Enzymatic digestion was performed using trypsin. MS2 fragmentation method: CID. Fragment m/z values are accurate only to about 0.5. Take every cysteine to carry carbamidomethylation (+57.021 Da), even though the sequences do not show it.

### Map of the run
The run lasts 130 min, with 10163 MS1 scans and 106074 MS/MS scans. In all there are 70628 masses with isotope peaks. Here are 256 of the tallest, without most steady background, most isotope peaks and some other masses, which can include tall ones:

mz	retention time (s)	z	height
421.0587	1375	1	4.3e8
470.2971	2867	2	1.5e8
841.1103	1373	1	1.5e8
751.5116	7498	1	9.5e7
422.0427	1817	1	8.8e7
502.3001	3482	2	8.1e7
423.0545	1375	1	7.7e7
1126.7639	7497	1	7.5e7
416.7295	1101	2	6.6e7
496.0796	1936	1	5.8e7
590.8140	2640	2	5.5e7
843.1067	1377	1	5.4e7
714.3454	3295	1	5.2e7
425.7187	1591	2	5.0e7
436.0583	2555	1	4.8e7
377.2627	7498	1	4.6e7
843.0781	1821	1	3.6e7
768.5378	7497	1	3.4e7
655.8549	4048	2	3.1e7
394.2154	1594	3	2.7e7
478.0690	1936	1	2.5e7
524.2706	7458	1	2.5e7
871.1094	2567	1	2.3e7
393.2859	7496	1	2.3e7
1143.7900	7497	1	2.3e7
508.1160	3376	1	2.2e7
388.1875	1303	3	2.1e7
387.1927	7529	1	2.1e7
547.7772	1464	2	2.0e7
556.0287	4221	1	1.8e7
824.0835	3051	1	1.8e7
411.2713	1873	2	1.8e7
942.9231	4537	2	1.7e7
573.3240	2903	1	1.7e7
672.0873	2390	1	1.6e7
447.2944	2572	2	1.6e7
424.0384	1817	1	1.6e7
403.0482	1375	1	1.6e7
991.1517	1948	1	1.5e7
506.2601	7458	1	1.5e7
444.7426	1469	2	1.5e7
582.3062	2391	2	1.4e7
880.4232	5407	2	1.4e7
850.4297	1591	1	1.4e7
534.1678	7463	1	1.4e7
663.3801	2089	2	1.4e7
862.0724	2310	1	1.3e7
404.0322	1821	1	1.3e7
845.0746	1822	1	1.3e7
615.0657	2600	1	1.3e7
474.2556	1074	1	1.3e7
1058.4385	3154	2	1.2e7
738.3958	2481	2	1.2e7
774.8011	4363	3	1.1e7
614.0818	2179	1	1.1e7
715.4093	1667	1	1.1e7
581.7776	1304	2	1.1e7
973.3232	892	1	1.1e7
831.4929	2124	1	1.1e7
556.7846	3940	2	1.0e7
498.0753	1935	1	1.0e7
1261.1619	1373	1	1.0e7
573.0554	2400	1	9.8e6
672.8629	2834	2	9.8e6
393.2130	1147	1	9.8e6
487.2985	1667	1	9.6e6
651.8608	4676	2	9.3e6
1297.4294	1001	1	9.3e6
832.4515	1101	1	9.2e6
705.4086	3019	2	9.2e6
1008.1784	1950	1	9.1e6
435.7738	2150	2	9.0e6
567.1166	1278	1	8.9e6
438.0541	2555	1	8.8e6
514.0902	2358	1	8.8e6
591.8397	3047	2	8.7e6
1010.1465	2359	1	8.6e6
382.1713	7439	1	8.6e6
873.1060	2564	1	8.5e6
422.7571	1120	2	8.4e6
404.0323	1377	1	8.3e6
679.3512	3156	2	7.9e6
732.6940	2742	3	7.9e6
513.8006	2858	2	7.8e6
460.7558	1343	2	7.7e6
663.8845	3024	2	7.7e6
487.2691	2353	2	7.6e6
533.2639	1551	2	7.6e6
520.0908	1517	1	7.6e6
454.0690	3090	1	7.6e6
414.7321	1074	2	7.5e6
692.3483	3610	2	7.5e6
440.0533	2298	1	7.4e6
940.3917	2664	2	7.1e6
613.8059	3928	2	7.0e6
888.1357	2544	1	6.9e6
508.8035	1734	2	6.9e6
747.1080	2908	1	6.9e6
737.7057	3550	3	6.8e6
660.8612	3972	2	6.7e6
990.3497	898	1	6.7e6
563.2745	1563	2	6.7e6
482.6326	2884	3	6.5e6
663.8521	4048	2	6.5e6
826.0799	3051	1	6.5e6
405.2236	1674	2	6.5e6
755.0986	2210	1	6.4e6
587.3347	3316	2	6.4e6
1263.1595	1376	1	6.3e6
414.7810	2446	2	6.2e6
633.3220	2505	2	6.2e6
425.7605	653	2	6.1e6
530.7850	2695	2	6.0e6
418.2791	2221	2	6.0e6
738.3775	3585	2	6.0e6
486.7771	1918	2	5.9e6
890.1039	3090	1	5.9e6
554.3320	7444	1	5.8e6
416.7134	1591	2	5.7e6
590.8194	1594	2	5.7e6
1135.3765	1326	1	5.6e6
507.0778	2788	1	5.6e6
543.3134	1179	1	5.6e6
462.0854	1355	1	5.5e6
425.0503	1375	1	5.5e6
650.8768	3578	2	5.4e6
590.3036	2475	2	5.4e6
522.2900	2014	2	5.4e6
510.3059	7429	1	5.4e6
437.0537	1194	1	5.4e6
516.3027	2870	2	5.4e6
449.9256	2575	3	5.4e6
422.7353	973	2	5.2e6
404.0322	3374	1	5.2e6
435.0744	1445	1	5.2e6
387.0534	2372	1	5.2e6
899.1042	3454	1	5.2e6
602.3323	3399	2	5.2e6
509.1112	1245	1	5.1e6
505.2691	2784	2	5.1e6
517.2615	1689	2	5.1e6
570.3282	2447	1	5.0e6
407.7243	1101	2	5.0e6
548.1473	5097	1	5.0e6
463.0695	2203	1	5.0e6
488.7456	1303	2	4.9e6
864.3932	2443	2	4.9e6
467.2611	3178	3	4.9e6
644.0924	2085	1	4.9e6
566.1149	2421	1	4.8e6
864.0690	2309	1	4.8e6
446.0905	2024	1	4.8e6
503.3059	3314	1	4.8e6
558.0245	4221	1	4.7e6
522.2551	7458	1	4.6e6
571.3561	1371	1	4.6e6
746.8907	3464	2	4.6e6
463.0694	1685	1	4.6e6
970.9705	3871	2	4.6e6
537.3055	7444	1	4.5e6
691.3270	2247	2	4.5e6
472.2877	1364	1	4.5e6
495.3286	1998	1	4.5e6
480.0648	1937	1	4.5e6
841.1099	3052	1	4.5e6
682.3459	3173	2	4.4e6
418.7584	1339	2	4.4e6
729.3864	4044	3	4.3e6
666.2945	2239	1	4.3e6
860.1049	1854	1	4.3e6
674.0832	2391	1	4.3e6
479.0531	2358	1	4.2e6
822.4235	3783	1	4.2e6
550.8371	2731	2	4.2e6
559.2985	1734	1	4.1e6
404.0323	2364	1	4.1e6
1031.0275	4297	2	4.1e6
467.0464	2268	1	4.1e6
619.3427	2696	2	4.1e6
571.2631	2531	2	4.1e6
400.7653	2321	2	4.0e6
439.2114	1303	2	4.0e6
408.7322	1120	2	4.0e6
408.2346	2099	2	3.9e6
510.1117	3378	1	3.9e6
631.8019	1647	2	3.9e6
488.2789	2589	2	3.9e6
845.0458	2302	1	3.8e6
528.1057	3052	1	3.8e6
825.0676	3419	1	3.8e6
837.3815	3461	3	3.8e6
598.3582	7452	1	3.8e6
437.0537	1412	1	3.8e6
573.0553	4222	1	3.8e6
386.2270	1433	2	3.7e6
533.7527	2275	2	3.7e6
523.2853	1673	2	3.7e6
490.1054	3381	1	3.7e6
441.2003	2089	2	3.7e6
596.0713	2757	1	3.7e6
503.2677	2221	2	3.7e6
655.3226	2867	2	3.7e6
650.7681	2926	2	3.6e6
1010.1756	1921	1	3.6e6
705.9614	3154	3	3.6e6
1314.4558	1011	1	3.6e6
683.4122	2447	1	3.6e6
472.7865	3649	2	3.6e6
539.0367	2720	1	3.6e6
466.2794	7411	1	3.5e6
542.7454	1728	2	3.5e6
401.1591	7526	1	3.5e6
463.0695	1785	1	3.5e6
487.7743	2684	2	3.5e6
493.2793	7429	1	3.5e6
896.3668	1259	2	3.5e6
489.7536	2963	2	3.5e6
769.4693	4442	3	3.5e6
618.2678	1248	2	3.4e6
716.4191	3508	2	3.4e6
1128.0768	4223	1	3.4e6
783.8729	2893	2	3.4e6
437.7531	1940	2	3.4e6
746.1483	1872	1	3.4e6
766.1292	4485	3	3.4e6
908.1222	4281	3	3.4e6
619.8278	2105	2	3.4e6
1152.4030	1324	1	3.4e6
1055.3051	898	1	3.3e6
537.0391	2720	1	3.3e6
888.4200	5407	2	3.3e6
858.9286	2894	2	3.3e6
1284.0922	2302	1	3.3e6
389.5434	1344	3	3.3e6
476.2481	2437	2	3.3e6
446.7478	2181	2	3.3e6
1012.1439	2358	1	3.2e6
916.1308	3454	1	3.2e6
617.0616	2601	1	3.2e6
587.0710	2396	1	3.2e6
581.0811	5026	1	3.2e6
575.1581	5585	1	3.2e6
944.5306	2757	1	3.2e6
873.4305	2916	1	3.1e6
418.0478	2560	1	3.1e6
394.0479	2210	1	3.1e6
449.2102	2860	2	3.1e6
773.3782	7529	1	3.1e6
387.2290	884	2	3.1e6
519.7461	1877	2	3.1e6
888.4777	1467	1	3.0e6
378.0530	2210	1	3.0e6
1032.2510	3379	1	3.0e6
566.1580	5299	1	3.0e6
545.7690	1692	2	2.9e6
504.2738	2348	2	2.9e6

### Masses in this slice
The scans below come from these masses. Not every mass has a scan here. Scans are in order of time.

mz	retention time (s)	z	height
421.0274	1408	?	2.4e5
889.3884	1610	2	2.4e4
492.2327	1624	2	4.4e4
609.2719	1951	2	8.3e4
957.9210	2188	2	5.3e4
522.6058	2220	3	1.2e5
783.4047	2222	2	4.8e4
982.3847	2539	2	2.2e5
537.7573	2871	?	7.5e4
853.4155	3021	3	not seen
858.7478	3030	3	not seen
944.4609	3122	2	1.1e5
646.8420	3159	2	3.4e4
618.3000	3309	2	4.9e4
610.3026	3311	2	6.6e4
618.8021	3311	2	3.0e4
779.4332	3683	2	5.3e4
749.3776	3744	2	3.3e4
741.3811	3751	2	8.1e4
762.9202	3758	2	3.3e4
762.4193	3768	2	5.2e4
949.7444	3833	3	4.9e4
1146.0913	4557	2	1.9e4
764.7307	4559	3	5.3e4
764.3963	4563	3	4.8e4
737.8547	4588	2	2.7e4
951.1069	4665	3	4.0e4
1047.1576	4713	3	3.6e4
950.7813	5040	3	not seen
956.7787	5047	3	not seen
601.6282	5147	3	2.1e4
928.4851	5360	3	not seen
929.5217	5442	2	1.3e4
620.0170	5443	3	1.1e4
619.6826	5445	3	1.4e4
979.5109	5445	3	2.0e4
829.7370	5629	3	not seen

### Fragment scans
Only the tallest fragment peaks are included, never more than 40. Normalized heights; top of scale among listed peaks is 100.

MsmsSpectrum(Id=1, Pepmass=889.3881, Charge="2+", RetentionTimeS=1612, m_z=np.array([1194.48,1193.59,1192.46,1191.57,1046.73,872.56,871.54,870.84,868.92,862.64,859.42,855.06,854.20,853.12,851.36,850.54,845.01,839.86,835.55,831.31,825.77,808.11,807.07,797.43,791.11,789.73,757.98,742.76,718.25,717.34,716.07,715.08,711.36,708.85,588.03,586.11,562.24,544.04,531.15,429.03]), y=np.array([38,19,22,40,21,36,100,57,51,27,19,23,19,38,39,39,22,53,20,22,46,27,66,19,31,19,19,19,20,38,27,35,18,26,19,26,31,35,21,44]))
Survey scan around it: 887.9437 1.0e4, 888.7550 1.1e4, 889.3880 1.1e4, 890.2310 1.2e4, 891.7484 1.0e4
Possible peptides: {"AINSGECNGGNAAAMNAR": 0.60}
Ions assigned: y5 (562.24); y16++ (797.43); y17-H2O++ (845.01); y11 (1046.73)

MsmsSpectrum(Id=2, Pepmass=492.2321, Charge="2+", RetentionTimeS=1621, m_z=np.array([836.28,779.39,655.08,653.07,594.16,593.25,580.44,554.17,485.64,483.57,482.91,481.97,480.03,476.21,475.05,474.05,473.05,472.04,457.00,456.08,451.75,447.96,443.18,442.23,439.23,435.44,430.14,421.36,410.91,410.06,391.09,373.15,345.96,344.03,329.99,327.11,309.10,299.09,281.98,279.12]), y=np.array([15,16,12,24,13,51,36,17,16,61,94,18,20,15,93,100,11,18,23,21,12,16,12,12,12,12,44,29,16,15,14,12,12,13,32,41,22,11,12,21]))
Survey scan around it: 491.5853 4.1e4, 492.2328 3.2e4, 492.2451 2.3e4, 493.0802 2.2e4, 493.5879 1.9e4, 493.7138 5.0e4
Possible peptides: {"FGGEYPASR": 0.95}
Ions assigned: b4-H2O (373.15); b4 (391.09); y4 (430.14); precursor-H2O++ (482.91); b5 (554.17); y5 (593.25); y5 M+1 (594.16); y7 (779.39); y8 (836.28)

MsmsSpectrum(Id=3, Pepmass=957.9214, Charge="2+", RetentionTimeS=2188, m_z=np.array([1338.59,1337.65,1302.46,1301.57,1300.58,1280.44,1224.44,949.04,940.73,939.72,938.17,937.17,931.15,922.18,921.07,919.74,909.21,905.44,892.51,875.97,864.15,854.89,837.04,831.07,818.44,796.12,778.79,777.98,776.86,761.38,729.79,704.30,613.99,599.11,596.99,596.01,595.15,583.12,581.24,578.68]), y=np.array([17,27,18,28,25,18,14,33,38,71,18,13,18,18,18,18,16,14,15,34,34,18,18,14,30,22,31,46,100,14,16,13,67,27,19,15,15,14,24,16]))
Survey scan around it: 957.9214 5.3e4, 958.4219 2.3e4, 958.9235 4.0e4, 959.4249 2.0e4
Possible peptides: {"TSSSSGAGGGGGFSGGGNNMLR": 0.90}
Ions assigned: y6 (704.30); y7 (761.38); y18++ (776.86); y8 (818.44); y20++ (864.15); y9 (905.44); precursor-H2O++ (949.04); y14 (1280.44); y15 (1337.65); y15 M+1 (1338.59)

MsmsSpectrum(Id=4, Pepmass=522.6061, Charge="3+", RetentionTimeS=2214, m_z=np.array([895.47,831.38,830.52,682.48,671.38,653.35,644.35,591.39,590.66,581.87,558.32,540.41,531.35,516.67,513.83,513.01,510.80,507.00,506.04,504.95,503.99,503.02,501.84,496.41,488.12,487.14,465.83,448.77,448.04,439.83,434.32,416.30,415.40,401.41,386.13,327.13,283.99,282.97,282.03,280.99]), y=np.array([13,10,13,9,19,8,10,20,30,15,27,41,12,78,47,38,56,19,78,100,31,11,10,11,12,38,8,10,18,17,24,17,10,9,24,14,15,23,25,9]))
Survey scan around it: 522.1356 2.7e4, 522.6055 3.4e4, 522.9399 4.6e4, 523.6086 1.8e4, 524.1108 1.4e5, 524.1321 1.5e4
Possible peptides: {"DNQTIHSVLATPNR": 0.90}
Ions assigned: y3 (386.13); b8++ (448.04); y4 (487.14); y4 M+1 (488.12); b9++ (504.95); precursor-H2O+++ (516.67); b10-H2O++ (531.35); b10++ (540.41); y5 (558.32); b11-H2O++ (581.87); b11++ (590.66); y6-H2O (653.35); y6 (671.38); b8 (895.47)

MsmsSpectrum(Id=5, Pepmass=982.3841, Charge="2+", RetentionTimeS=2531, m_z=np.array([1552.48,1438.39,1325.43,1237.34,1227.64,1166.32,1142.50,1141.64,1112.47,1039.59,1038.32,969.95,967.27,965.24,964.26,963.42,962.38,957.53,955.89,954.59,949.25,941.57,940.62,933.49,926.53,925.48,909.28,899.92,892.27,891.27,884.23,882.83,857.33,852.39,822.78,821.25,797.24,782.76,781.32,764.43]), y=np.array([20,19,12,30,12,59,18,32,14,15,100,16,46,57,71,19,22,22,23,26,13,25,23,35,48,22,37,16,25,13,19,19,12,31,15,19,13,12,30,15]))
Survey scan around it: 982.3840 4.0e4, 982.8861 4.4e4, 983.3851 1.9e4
Possible peptides: {"LNALNNSAGAADDDEDDDE": 0.90}
Ions assigned: b8-NH3 (781.32); y7 (852.39); b10 (926.53); y8-H2O (949.25); y8 (967.27); y9 (1038.32); b12 (1112.47); y11 (1166.32); b13 (1227.64); y12 (1237.34); y14 (1438.39); y15 (1552.48)

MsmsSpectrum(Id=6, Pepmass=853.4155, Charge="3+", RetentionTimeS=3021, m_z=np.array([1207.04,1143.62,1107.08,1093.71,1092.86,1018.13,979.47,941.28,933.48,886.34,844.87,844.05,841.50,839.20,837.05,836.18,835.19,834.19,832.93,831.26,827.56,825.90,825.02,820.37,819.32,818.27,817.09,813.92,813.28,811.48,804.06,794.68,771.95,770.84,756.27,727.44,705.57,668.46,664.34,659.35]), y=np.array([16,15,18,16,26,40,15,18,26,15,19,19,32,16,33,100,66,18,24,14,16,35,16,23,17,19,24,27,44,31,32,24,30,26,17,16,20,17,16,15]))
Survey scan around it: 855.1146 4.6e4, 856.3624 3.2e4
Possible peptides: {"LNQPAPQAISGQGFSMGSQGGAGAGAAK": 0.60}
Ions assigned: y9 (659.35); b14++ (705.57); y19++ (813.28); b8 (820.37); b18++ (886.34); b9 (933.48); y23++ (1018.13); b24++ (1107.08)

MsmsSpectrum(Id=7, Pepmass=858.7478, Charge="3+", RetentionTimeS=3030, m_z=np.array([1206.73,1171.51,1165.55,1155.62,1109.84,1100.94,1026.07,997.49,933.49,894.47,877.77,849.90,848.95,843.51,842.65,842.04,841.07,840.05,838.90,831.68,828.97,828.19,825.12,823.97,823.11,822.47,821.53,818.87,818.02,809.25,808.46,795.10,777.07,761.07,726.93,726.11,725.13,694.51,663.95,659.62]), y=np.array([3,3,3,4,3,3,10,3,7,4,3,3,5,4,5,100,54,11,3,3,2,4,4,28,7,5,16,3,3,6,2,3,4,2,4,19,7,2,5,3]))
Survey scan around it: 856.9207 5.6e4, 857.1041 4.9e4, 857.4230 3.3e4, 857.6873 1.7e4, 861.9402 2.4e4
Possible peptides: {"LNQPAPQAISGQGFSM[Oxidation]GSQGGAGAGAAK": 0.60}
Ions assigned: y19++ (821.53); b17-H2O++ (842.04); b9 (933.49); y23++ (1026.07); y14 (1165.55)

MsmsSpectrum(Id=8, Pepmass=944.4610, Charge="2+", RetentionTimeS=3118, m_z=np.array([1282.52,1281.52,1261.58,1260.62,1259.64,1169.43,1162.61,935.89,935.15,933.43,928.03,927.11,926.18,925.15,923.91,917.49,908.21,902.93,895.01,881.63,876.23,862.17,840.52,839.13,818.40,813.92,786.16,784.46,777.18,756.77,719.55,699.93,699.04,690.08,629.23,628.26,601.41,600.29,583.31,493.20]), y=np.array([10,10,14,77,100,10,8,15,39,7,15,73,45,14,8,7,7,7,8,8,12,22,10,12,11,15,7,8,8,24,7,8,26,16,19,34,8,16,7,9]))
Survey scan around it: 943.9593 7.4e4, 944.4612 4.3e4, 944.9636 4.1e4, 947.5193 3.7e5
Possible peptides: {"FLDDHPGGDDVLLSSTAK as its M+1 isotope": 0.99}
Ions assigned: y5 (493.20); a5 (600.29); b5 (628.26); b5 M+1 (629.23); y14++ (699.04); y7 (719.55); y16++ (813.92); y8 (818.40); y9 (933.43); precursor-H2O++ (935.15); precursor-NH3++ (935.89); y12 (1162.61); y13 (1259.64); y13 M+1 (1260.62); b12 (1281.52); b12 M+1 (1282.52)

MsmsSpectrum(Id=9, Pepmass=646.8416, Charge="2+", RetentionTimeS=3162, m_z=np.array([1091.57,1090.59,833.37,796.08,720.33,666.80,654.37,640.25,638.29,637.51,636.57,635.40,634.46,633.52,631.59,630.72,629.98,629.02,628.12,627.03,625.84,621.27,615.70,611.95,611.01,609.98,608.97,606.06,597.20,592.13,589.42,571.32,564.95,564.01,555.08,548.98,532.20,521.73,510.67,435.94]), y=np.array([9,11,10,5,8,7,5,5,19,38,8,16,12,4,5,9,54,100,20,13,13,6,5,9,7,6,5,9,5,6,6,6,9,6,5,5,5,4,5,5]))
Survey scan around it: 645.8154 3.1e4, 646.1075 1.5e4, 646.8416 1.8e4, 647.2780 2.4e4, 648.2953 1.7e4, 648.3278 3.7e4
Possible peptides: {"TTGTVLVEMVDK": 0.90}
Ions assigned: y5 (621.27); precursor-H2O++ (637.51); b7-H2O (654.37); y6 (720.33); y7 (833.37); y10 (1090.59); y10 M+1 (1091.57)

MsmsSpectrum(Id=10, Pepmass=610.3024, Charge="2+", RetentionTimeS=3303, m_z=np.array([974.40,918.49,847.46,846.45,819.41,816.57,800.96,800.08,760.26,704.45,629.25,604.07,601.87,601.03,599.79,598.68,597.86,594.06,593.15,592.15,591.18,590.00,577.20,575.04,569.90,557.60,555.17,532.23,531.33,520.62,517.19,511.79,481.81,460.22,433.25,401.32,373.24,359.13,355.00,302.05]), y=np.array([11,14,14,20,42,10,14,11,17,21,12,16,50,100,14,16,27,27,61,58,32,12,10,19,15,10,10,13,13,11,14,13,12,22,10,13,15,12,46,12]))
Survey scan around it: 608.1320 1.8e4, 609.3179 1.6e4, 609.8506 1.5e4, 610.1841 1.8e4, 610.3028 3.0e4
Possible peptides: {"ADDVDLMTIAR": 0.99}
Ions assigned: b3 (302.05); y3 (359.13); a4 (373.24); y4 (460.22); y10++ (575.04); y5 (591.18); precursor-H2O++ (601.03); b6 (629.25); y6 (704.45); b7 (760.26); y7 (819.41); y8 (918.49); b9 (974.40)

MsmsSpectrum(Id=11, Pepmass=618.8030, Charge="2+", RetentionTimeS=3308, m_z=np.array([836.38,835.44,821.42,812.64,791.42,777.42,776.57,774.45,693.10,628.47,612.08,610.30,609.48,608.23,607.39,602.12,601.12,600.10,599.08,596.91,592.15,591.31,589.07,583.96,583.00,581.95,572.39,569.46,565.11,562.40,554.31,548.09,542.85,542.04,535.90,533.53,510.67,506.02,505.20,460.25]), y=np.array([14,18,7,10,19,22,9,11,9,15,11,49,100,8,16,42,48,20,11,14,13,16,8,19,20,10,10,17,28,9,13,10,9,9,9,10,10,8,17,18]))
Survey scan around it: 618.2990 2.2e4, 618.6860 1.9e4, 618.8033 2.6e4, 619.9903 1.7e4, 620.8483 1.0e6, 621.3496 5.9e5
Possible peptides: {"ADDVDLM[Oxidation]TIAR as its M+1 isotope": 0.40}
Ions assigned: y4 (460.25); y5 (607.39); y5 M+1 (608.23); precursor-H2O++ (609.48); y7 (835.44)

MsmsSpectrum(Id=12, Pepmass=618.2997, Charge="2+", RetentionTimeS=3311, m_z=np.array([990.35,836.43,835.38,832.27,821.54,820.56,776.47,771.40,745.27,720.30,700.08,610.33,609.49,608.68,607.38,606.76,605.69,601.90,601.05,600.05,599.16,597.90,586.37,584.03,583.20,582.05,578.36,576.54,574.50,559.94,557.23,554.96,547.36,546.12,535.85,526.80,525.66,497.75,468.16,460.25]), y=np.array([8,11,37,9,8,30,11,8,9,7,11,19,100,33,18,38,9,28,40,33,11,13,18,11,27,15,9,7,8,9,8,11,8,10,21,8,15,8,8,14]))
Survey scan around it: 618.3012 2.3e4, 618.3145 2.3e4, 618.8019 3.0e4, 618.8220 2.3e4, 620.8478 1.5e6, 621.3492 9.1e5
Compared with scan 10, this peptide measures about 15.99 Da heavier. The peaks in common include that scan's y4. Moved by the same mass: scan 10's b7 to 776.47, b9 to 990.35, y5 to 607.38, y6 to 720.30, y7 to 835.38.
Possible peptides: {"ADDVDLM[Oxidation]TIAR": 0.99}
Ions assigned: y4 (460.25); y8++ (468.16); y5 (607.38); precursor-H2O++ (609.49); y6 (720.30); b7 (776.47); y7 (835.38); y7 M+1 (836.43); b9 (990.35)

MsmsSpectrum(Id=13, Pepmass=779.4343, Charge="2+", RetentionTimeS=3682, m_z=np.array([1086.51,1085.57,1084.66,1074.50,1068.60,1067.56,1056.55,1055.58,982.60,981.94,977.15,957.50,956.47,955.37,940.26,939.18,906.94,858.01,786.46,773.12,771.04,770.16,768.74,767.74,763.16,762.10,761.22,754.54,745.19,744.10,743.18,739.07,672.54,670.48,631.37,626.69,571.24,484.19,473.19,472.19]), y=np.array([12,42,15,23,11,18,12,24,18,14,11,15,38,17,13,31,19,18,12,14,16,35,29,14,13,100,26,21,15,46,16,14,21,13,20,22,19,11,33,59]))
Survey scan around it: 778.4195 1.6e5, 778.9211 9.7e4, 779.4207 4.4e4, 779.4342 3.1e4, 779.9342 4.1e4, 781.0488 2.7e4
Possible peptides: {"VTALVNDTIGTLAGGR": 0.90}
Ions assigned: b5 (484.19); y7 (631.37); precursor-H2O++ (770.16); b11-H2O (1067.56); b11-H2O M+1 (1068.60); y11 (1074.50); b11 (1085.57); b11 M+1 (1086.51)

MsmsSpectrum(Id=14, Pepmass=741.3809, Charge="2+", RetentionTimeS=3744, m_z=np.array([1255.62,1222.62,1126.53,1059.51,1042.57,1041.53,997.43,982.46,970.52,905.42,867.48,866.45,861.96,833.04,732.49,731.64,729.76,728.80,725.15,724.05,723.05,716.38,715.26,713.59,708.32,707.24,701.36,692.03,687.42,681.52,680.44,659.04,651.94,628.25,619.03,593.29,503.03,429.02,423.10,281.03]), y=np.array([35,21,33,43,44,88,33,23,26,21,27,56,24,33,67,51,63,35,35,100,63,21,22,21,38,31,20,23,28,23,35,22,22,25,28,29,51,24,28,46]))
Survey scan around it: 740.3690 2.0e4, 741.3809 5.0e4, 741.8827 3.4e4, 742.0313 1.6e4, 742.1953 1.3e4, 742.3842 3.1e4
Possible peptides: {"LLEEMEGSGLYLK": 0.99}
Ions assigned: y3 (423.10); y5 (593.29); y11++ (628.25); y6 (680.44); precursor-H2O++ (732.49); y8 (866.45); y8 M+1 (867.48); y9 (997.43); b10-H2O (1041.53); b10-H2O M+1 (1042.57); b10 (1059.51); y10 (1126.53); b11 (1222.62); y11 (1255.62)

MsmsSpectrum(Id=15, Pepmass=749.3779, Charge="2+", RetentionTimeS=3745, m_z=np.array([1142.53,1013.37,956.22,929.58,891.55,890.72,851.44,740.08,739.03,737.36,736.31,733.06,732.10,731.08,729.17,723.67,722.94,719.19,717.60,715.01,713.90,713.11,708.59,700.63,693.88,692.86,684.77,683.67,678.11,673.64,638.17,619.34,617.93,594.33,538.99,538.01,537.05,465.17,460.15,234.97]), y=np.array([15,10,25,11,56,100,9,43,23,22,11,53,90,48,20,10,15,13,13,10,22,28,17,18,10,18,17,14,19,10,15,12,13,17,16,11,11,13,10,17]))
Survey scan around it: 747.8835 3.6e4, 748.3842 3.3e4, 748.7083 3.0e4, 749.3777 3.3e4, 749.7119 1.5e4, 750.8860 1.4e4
Possible peptides: {"LLEEM[Oxidation]EGSGLYLK": 0.90}
Ions assigned: y12++ (692.86); y7 (737.36); precursor-H2O++ (740.08); y9 (1013.37); y10 (1142.53)

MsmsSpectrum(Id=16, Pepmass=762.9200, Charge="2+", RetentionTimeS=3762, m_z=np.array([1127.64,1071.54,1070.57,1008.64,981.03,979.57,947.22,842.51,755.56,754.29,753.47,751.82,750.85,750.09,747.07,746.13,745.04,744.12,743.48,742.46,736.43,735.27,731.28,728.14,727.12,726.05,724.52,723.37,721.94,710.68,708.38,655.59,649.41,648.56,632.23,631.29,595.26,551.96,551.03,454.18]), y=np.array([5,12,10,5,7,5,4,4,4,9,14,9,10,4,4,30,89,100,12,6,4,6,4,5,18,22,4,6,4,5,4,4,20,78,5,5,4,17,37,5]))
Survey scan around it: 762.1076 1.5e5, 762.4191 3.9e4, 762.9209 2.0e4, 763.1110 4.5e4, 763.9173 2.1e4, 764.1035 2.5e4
Possible peptides: {"LDPAGPPSSTLDLLK as its M+1 isotope": 0.40, "KRGRPAGGGGSPSVNK": 0.05}
Ions assigned for the first candidate: b5 (454.18); b6 (551.03); b6 M+1 (551.96); y13++ (648.56); b8 (735.27); precursor-H2O++ (753.47); y10 (1070.57); y11 (1127.64)

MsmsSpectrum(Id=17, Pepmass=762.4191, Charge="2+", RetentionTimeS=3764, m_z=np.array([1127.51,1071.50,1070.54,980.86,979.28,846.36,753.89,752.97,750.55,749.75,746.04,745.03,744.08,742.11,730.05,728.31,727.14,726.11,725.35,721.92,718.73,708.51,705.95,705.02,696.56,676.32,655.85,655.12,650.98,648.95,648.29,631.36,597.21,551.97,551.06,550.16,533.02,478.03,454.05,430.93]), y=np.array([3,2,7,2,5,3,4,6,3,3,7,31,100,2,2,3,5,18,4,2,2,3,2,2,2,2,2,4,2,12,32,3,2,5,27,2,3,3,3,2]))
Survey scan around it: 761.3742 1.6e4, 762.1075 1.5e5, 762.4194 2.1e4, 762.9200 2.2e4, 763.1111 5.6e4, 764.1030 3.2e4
Possible peptides: {"LDPAGPPSSTLDLLK": 0.90}
Ions assigned: b5 (454.05); b6-H2O (533.02); b6 (551.06); b6 M+1 (551.97); b7 or y13++ (648.29); y10 (1070.54); y10 M+1 (1071.50); y11 (1127.51)

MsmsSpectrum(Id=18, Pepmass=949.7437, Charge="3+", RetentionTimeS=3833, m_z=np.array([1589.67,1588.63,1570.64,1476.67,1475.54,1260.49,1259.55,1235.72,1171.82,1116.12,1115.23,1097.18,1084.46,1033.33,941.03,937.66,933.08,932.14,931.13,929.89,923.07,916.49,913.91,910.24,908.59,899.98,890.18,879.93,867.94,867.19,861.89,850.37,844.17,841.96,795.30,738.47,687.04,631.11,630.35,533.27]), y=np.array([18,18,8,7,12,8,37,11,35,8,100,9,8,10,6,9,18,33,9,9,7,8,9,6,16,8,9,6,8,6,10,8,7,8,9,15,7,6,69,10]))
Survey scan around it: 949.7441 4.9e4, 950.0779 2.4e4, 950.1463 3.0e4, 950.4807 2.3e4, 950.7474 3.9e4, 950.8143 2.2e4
Possible peptides: {"SLAATAADGDDDEGDALPEGACVLDGADR": 0.60}
Ions assigned: y5 (533.27); y12++ (630.35); y13++ (687.04); b16++ (738.47); b17++ (795.30); y10 (1033.33); y12 (1259.55); y12 M+1 (1260.49); b16 (1475.54); b16 M+1 (1476.67); b17-H2O (1570.64); b17 (1588.63); b17 M+1 (1589.67)

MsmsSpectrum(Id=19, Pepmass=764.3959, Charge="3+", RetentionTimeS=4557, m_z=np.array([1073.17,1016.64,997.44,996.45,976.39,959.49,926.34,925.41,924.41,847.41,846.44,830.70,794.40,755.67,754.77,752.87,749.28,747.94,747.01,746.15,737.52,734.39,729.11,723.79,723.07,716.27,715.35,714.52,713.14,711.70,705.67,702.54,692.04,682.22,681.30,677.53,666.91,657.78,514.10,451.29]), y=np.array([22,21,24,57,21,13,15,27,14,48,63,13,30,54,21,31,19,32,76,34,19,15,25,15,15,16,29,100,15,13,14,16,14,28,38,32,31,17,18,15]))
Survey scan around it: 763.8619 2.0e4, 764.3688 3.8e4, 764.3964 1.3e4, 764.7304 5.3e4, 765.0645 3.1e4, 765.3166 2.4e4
Possible peptides: {"VTVANVEEGGQFTISGAEEILK": 0.60}
Ions assigned: b13-H2O++ (657.78); b13++ (666.91); y6 (702.54); b14-H2O++ (714.52); b14++ (723.79); y8 (846.44); y9 (959.49); y19++ (996.45); b20++ (1016.64); b21++ (1073.17)

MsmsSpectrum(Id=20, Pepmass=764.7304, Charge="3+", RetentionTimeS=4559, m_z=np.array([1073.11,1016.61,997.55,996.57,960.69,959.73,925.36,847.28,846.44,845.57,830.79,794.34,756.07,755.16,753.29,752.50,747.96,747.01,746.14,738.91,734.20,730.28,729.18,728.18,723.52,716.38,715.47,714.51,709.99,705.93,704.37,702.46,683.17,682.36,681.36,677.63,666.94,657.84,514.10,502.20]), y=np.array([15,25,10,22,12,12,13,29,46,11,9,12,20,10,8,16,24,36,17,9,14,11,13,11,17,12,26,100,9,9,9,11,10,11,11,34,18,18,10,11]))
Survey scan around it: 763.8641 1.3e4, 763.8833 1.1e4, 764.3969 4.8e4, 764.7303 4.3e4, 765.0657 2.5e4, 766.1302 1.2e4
Possible peptides: {"VTVANVEEGGQFTISGAEEILK as its M+1 isotope": 0.90}
Ions assigned: y4 (502.20); b13++ (666.94); y6 (702.46); b14-H2O++ (714.51); b14++ (723.52); y8 (846.44); y8 M+1 (847.28); y9 (959.73); y19++ (996.57); b20++ (1016.61); b21++ (1073.11)

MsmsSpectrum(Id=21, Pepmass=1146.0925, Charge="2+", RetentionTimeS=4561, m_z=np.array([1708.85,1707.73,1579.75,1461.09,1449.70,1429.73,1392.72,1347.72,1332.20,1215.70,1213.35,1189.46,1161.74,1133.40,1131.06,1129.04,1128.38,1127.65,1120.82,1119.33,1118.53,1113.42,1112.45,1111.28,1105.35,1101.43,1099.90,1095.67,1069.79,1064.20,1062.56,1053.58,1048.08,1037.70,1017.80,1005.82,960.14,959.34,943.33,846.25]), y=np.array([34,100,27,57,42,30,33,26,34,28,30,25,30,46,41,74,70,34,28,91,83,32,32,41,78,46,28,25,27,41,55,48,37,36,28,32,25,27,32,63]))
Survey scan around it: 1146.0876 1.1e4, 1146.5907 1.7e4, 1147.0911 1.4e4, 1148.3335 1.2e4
Possible peptides: {"VTVANVEEGGQFTISGAEEILK": 0.60}
Ions assigned: y8 (846.25); y9 (959.34); y11-H2O (1189.46); y13 (1392.72); y14 (1449.70); y16 (1707.73); y16 M+1 (1708.85)

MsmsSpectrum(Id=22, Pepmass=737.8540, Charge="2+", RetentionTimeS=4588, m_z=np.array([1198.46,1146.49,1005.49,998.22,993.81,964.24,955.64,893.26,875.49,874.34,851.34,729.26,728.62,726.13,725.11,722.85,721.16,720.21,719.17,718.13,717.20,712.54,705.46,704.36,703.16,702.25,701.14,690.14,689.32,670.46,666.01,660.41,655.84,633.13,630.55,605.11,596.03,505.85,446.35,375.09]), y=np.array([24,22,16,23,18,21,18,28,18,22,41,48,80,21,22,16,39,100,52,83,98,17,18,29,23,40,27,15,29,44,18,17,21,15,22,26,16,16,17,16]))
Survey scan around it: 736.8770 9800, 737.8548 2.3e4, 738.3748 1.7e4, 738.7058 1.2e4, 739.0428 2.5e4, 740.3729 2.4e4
Possible peptides: {"LYSFIFDMEPGR": 0.90}
Ions assigned: y6 (704.36); y6 M+1 (705.46); precursor-H2O++ (728.62); y7 (851.34); y8 (964.24); b9 (1146.49); y10 (1198.46)

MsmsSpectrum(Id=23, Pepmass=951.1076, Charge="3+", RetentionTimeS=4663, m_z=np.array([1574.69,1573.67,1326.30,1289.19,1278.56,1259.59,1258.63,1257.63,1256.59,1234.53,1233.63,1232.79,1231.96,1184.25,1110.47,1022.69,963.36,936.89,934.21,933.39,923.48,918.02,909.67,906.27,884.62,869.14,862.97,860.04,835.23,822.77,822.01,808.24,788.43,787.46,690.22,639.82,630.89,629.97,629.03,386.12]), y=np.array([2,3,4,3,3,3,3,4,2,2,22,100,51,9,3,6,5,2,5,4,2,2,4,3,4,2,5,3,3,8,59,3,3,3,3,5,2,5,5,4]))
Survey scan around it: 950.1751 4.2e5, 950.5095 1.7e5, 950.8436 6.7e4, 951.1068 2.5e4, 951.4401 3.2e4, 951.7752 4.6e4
Possible peptides: {"VTMDDFVN[Deamidated]GLHEITPAFGASTDDLER": 0.80}
Ions assigned: y12++ (639.82); y13++ (690.22); b14++ (787.46); b7 (808.24); y7 (835.23); y19++ (1022.69); y10 (1110.47); y12 (1278.56); y24++ (1326.30); b14 (1573.67); b14 M+1 (1574.69)

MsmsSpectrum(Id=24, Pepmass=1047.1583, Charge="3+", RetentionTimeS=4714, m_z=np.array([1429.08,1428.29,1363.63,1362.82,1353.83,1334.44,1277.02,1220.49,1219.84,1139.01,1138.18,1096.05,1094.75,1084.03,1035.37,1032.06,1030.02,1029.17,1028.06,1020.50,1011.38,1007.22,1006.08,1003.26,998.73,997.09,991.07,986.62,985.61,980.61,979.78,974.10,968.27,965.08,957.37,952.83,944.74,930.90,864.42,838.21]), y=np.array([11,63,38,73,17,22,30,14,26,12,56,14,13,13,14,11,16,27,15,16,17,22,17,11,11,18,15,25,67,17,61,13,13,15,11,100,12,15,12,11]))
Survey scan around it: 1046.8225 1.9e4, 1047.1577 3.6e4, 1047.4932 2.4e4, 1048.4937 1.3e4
Possible peptides: {"AIVMGDNYSDDGFDLESLQLHEGDVLTGK as its M+1 isotope": 0.90}
Ions assigned: b8 (864.42); y26+++ (952.83); y18++ (979.78); y27+++ (985.61); y20++ (1094.75); y21++ (1138.18); y22++ (1219.84); b12-H2O (1220.49); y23++ (1277.02); y24++ (1334.44); y25++ (1362.82); y26++ (1428.29)

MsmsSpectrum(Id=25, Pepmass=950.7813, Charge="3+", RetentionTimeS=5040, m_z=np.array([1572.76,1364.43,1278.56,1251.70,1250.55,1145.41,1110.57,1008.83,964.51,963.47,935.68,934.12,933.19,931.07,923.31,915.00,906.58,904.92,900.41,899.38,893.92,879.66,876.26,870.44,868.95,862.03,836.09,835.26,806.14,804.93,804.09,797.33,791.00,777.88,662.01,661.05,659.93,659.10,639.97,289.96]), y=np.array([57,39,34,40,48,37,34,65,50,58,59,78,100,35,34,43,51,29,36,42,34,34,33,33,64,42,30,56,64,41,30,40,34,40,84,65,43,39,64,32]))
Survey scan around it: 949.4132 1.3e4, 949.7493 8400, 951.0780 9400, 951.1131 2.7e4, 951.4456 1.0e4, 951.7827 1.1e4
Possible peptides: {"VTMDDFVNGLHEITPAFGASTDDLER": 0.90}
Ions assigned: y12++ (639.97); y7 (835.26); y7 M+1 (836.09); y8 (906.58); y9 (963.47); b19++ (1008.83); y10 (1110.57); y21++ (1145.41); y12 (1278.56); b14 (1572.76)

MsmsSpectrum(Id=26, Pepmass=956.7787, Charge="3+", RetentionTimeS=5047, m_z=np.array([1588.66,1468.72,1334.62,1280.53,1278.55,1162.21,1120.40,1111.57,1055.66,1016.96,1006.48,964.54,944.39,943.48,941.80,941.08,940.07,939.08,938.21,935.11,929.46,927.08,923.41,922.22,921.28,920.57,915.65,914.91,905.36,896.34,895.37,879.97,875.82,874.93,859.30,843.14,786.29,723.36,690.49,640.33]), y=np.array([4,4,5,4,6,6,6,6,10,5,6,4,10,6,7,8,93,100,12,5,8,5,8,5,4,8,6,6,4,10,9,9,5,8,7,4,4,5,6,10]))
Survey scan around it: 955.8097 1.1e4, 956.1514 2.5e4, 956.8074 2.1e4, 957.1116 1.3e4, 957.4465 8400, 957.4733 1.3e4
Possible peptides: {"VTM[Oxidation]DDFVNGLHEITPAFGASTDDLER as its M+2 isotope": 0.30}
Ions assigned: y13++ (690.49); y16++ (879.97); b8-NH3 (921.28); b8 (938.21); b17-H2O++ (943.48); b17-NH3++ (944.39); y12 (1278.55); b14 (1588.66)

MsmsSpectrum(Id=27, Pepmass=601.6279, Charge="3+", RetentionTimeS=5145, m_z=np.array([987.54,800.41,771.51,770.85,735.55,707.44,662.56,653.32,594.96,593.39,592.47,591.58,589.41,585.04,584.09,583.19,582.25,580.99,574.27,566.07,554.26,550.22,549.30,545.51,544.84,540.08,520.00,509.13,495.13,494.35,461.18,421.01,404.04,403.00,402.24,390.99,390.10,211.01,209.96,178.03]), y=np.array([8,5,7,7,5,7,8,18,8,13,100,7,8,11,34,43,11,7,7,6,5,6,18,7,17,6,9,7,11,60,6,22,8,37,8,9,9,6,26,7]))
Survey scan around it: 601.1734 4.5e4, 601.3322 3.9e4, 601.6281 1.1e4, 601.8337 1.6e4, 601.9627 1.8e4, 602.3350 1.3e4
Possible peptides: {"DFAGYLGTFGAELAQSR": 0.90}
Ions assigned: y3 (390.10); y4 (461.18); b5 (554.26); y5 (574.27); y14++ (735.55); y15++ (770.85)

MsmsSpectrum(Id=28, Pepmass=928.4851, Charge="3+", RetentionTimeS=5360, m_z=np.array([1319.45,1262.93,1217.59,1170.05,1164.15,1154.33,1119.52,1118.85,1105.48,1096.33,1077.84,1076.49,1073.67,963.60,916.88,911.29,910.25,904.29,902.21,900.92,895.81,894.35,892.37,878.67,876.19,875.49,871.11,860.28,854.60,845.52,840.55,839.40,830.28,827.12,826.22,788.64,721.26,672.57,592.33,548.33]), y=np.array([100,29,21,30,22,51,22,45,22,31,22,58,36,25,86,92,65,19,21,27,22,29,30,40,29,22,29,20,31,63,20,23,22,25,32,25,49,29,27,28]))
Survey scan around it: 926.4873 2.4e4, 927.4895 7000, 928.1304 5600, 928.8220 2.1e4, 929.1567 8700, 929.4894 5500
Possible peptides: {"ISYIAPAGQYSLQDTVLELEFQGIK": 0.90}
Ions assigned: b5 (548.33); y5 (592.33); y6 (721.26); b16-H2O++ (845.52); b16++ (854.60); y15++ (860.28); b17-H2O++ (902.21); b17++ (911.29); y8 (963.60); y9 (1076.49); b20++ (1096.33); y20++ (1118.85); y21++ (1154.33); b21++ (1170.05); b23++ (1262.93); b24++ (1319.45)

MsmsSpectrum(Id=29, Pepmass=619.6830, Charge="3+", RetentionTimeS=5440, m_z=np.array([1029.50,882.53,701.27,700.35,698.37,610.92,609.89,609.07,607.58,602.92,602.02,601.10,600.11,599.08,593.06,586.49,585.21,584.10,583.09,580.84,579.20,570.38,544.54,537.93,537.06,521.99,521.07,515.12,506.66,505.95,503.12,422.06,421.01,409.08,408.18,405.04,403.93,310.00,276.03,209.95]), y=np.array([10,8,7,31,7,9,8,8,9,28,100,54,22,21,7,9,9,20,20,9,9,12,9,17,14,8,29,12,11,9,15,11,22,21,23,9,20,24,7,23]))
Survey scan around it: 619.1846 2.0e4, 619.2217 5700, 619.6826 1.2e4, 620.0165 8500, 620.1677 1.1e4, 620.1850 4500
Possible peptides: {"EPPQFVALFQPMVILK": 0.90}
Ions assigned: b9++ (515.12); b10-H2O++ (570.38); b10++ (579.20); b5 (599.08); b6 (698.37); y6 (700.35); y6 M+1 (701.27); b8 (882.53); b9 (1029.50)

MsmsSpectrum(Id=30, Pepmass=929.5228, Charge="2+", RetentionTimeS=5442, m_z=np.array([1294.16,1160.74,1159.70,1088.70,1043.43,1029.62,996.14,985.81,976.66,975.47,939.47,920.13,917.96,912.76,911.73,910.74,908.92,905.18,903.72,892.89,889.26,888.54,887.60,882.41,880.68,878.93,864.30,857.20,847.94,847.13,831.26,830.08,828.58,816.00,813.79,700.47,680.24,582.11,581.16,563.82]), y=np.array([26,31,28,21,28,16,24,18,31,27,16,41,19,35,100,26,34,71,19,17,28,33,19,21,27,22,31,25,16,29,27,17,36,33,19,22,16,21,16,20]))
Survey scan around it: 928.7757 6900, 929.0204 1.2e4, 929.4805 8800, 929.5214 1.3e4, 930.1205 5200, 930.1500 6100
Possible peptides: {"EPPQFVALFQPMVILK as its M+1 isotope": 0.90}
Ions assigned: y6 (700.47); y14++ (816.00); y7 (828.58); b8 (882.41); precursor-H2O++ (920.13); y8 (975.47); b9 (1029.62); y9 (1088.70); y10 (1159.70)

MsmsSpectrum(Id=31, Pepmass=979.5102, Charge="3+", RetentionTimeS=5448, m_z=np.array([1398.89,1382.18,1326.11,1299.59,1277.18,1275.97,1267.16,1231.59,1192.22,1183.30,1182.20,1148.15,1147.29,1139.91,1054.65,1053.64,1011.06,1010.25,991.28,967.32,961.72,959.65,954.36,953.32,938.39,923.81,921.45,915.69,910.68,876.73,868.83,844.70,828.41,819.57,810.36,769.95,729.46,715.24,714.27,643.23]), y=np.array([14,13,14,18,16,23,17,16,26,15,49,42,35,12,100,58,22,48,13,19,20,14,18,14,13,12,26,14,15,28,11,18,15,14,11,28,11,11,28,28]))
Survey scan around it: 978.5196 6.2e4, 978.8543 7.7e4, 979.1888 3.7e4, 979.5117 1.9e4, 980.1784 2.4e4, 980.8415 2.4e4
Possible peptides: {"DIIVISGGPWFNVPQGNLDSLAPAAQEK": 0.90}
Ions assigned: y6 (643.23); y7 (714.27); y7 M+1 (715.24); y15++ (769.95); y8-NH3 or y16-H2O++ (810.36); y16++ (819.57); y17++ (876.73); b18++ (954.36); b22++ (1147.29); y23++ (1192.22); b24++ (1231.59); b25++ (1267.16); b12 (1299.59)

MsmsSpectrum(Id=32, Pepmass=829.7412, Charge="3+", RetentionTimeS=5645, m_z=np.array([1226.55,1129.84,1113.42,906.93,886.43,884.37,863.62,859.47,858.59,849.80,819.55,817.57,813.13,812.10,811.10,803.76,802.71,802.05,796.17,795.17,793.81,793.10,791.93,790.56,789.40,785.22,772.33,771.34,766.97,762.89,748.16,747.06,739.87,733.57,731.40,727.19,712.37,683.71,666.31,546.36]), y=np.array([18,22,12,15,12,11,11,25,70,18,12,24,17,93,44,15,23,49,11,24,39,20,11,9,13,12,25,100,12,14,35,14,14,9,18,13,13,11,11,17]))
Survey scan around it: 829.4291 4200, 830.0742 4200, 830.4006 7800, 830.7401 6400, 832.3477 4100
Possible peptides: {"DLDDCLTMVHLFAALPAIEGER as its M+1 isotope": 0.60}
Ions assigned: y13++ (712.37); y7 (771.34); y7 M+1 (772.33); b14-H2O++ (793.10); b14++ (802.05); b15++ (858.59); y8 (884.37); b16++ (906.93); y20++ (1129.84)

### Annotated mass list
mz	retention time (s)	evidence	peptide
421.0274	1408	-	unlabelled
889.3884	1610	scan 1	AINSGECNGGNAAAMNAR (uncertain)
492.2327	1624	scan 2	FGGEYPASR
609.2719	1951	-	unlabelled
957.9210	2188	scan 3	TSSSSGAGGGGGFSGGGNNMLR
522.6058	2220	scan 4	DNQTIHSVLATPNR
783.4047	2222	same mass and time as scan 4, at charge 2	DNQTIHSVLATPNR
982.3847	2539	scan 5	LNALNNSAGAADDDEDDDE
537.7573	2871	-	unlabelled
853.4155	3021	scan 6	LNQPAPQAISGQGFSMGSQGGAGAGAAK (uncertain)
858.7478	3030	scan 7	LNQPAPQAISGQGFSM[Oxidation]GSQGGAGAGAAK (uncertain)
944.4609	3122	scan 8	FLDDHPGGDDVLLSSTAK as its M+1 isotope
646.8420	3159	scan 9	TTGTVLVEMVDK
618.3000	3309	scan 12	ADDVDLM[Oxidation]TIAR
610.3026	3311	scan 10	ADDVDLMTIAR
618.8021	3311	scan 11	ADDVDLM[Oxidation]TIAR as its M+1 isotope (only a guess)
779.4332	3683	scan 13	VTALVNDTIGTLAGGR
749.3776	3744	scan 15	LLEEM[Oxidation]EGSGLYLK
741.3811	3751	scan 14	LLEEMEGSGLYLK
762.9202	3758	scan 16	LDPAGPPSSTLDLLK as its M+1 isotope (only a guess)
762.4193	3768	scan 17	LDPAGPPSSTLDLLK
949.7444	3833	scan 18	SLAATAADGDDDEGDALPEGACVLDGADR (uncertain)
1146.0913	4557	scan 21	VTVANVEEGGQFTISGAEEILK (uncertain)
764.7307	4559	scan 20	VTVANVEEGGQFTISGAEEILK as its M+1 isotope
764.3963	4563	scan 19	VTVANVEEGGQFTISGAEEILK (uncertain)
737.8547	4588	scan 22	LYSFIFDMEPGR
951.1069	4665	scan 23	VTMDDFVN[Deamidated]GLHEITPAFGASTDDLER (uncertain)
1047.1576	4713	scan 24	AIVMGDNYSDDGFDLESLQLHEGDVLTGK as its M+1 isotope
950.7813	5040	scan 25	VTMDDFVNGLHEITPAFGASTDDLER
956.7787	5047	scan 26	VTM[Oxidation]DDFVNGLHEITPAFGASTDDLER as its M+2 isotope (only a guess)
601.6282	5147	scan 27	DFAGYLGTFGAELAQSR
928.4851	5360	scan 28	ISYIAPAGQYSLQDTVLELEFQGIK
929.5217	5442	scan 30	EPPQFVALFQPMVILK as its M+1 isotope
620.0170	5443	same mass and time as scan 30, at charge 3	EPPQFVALFQPMVILK as its M+1 isotope
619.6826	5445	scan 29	EPPQFVALFQPMVILK
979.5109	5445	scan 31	DIIVISGGPWFNVPQGNLDSLAPAAQEK
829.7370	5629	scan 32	DLDDCLTMVHLFAALPAIEGER as its M+1 isotope (uncertain)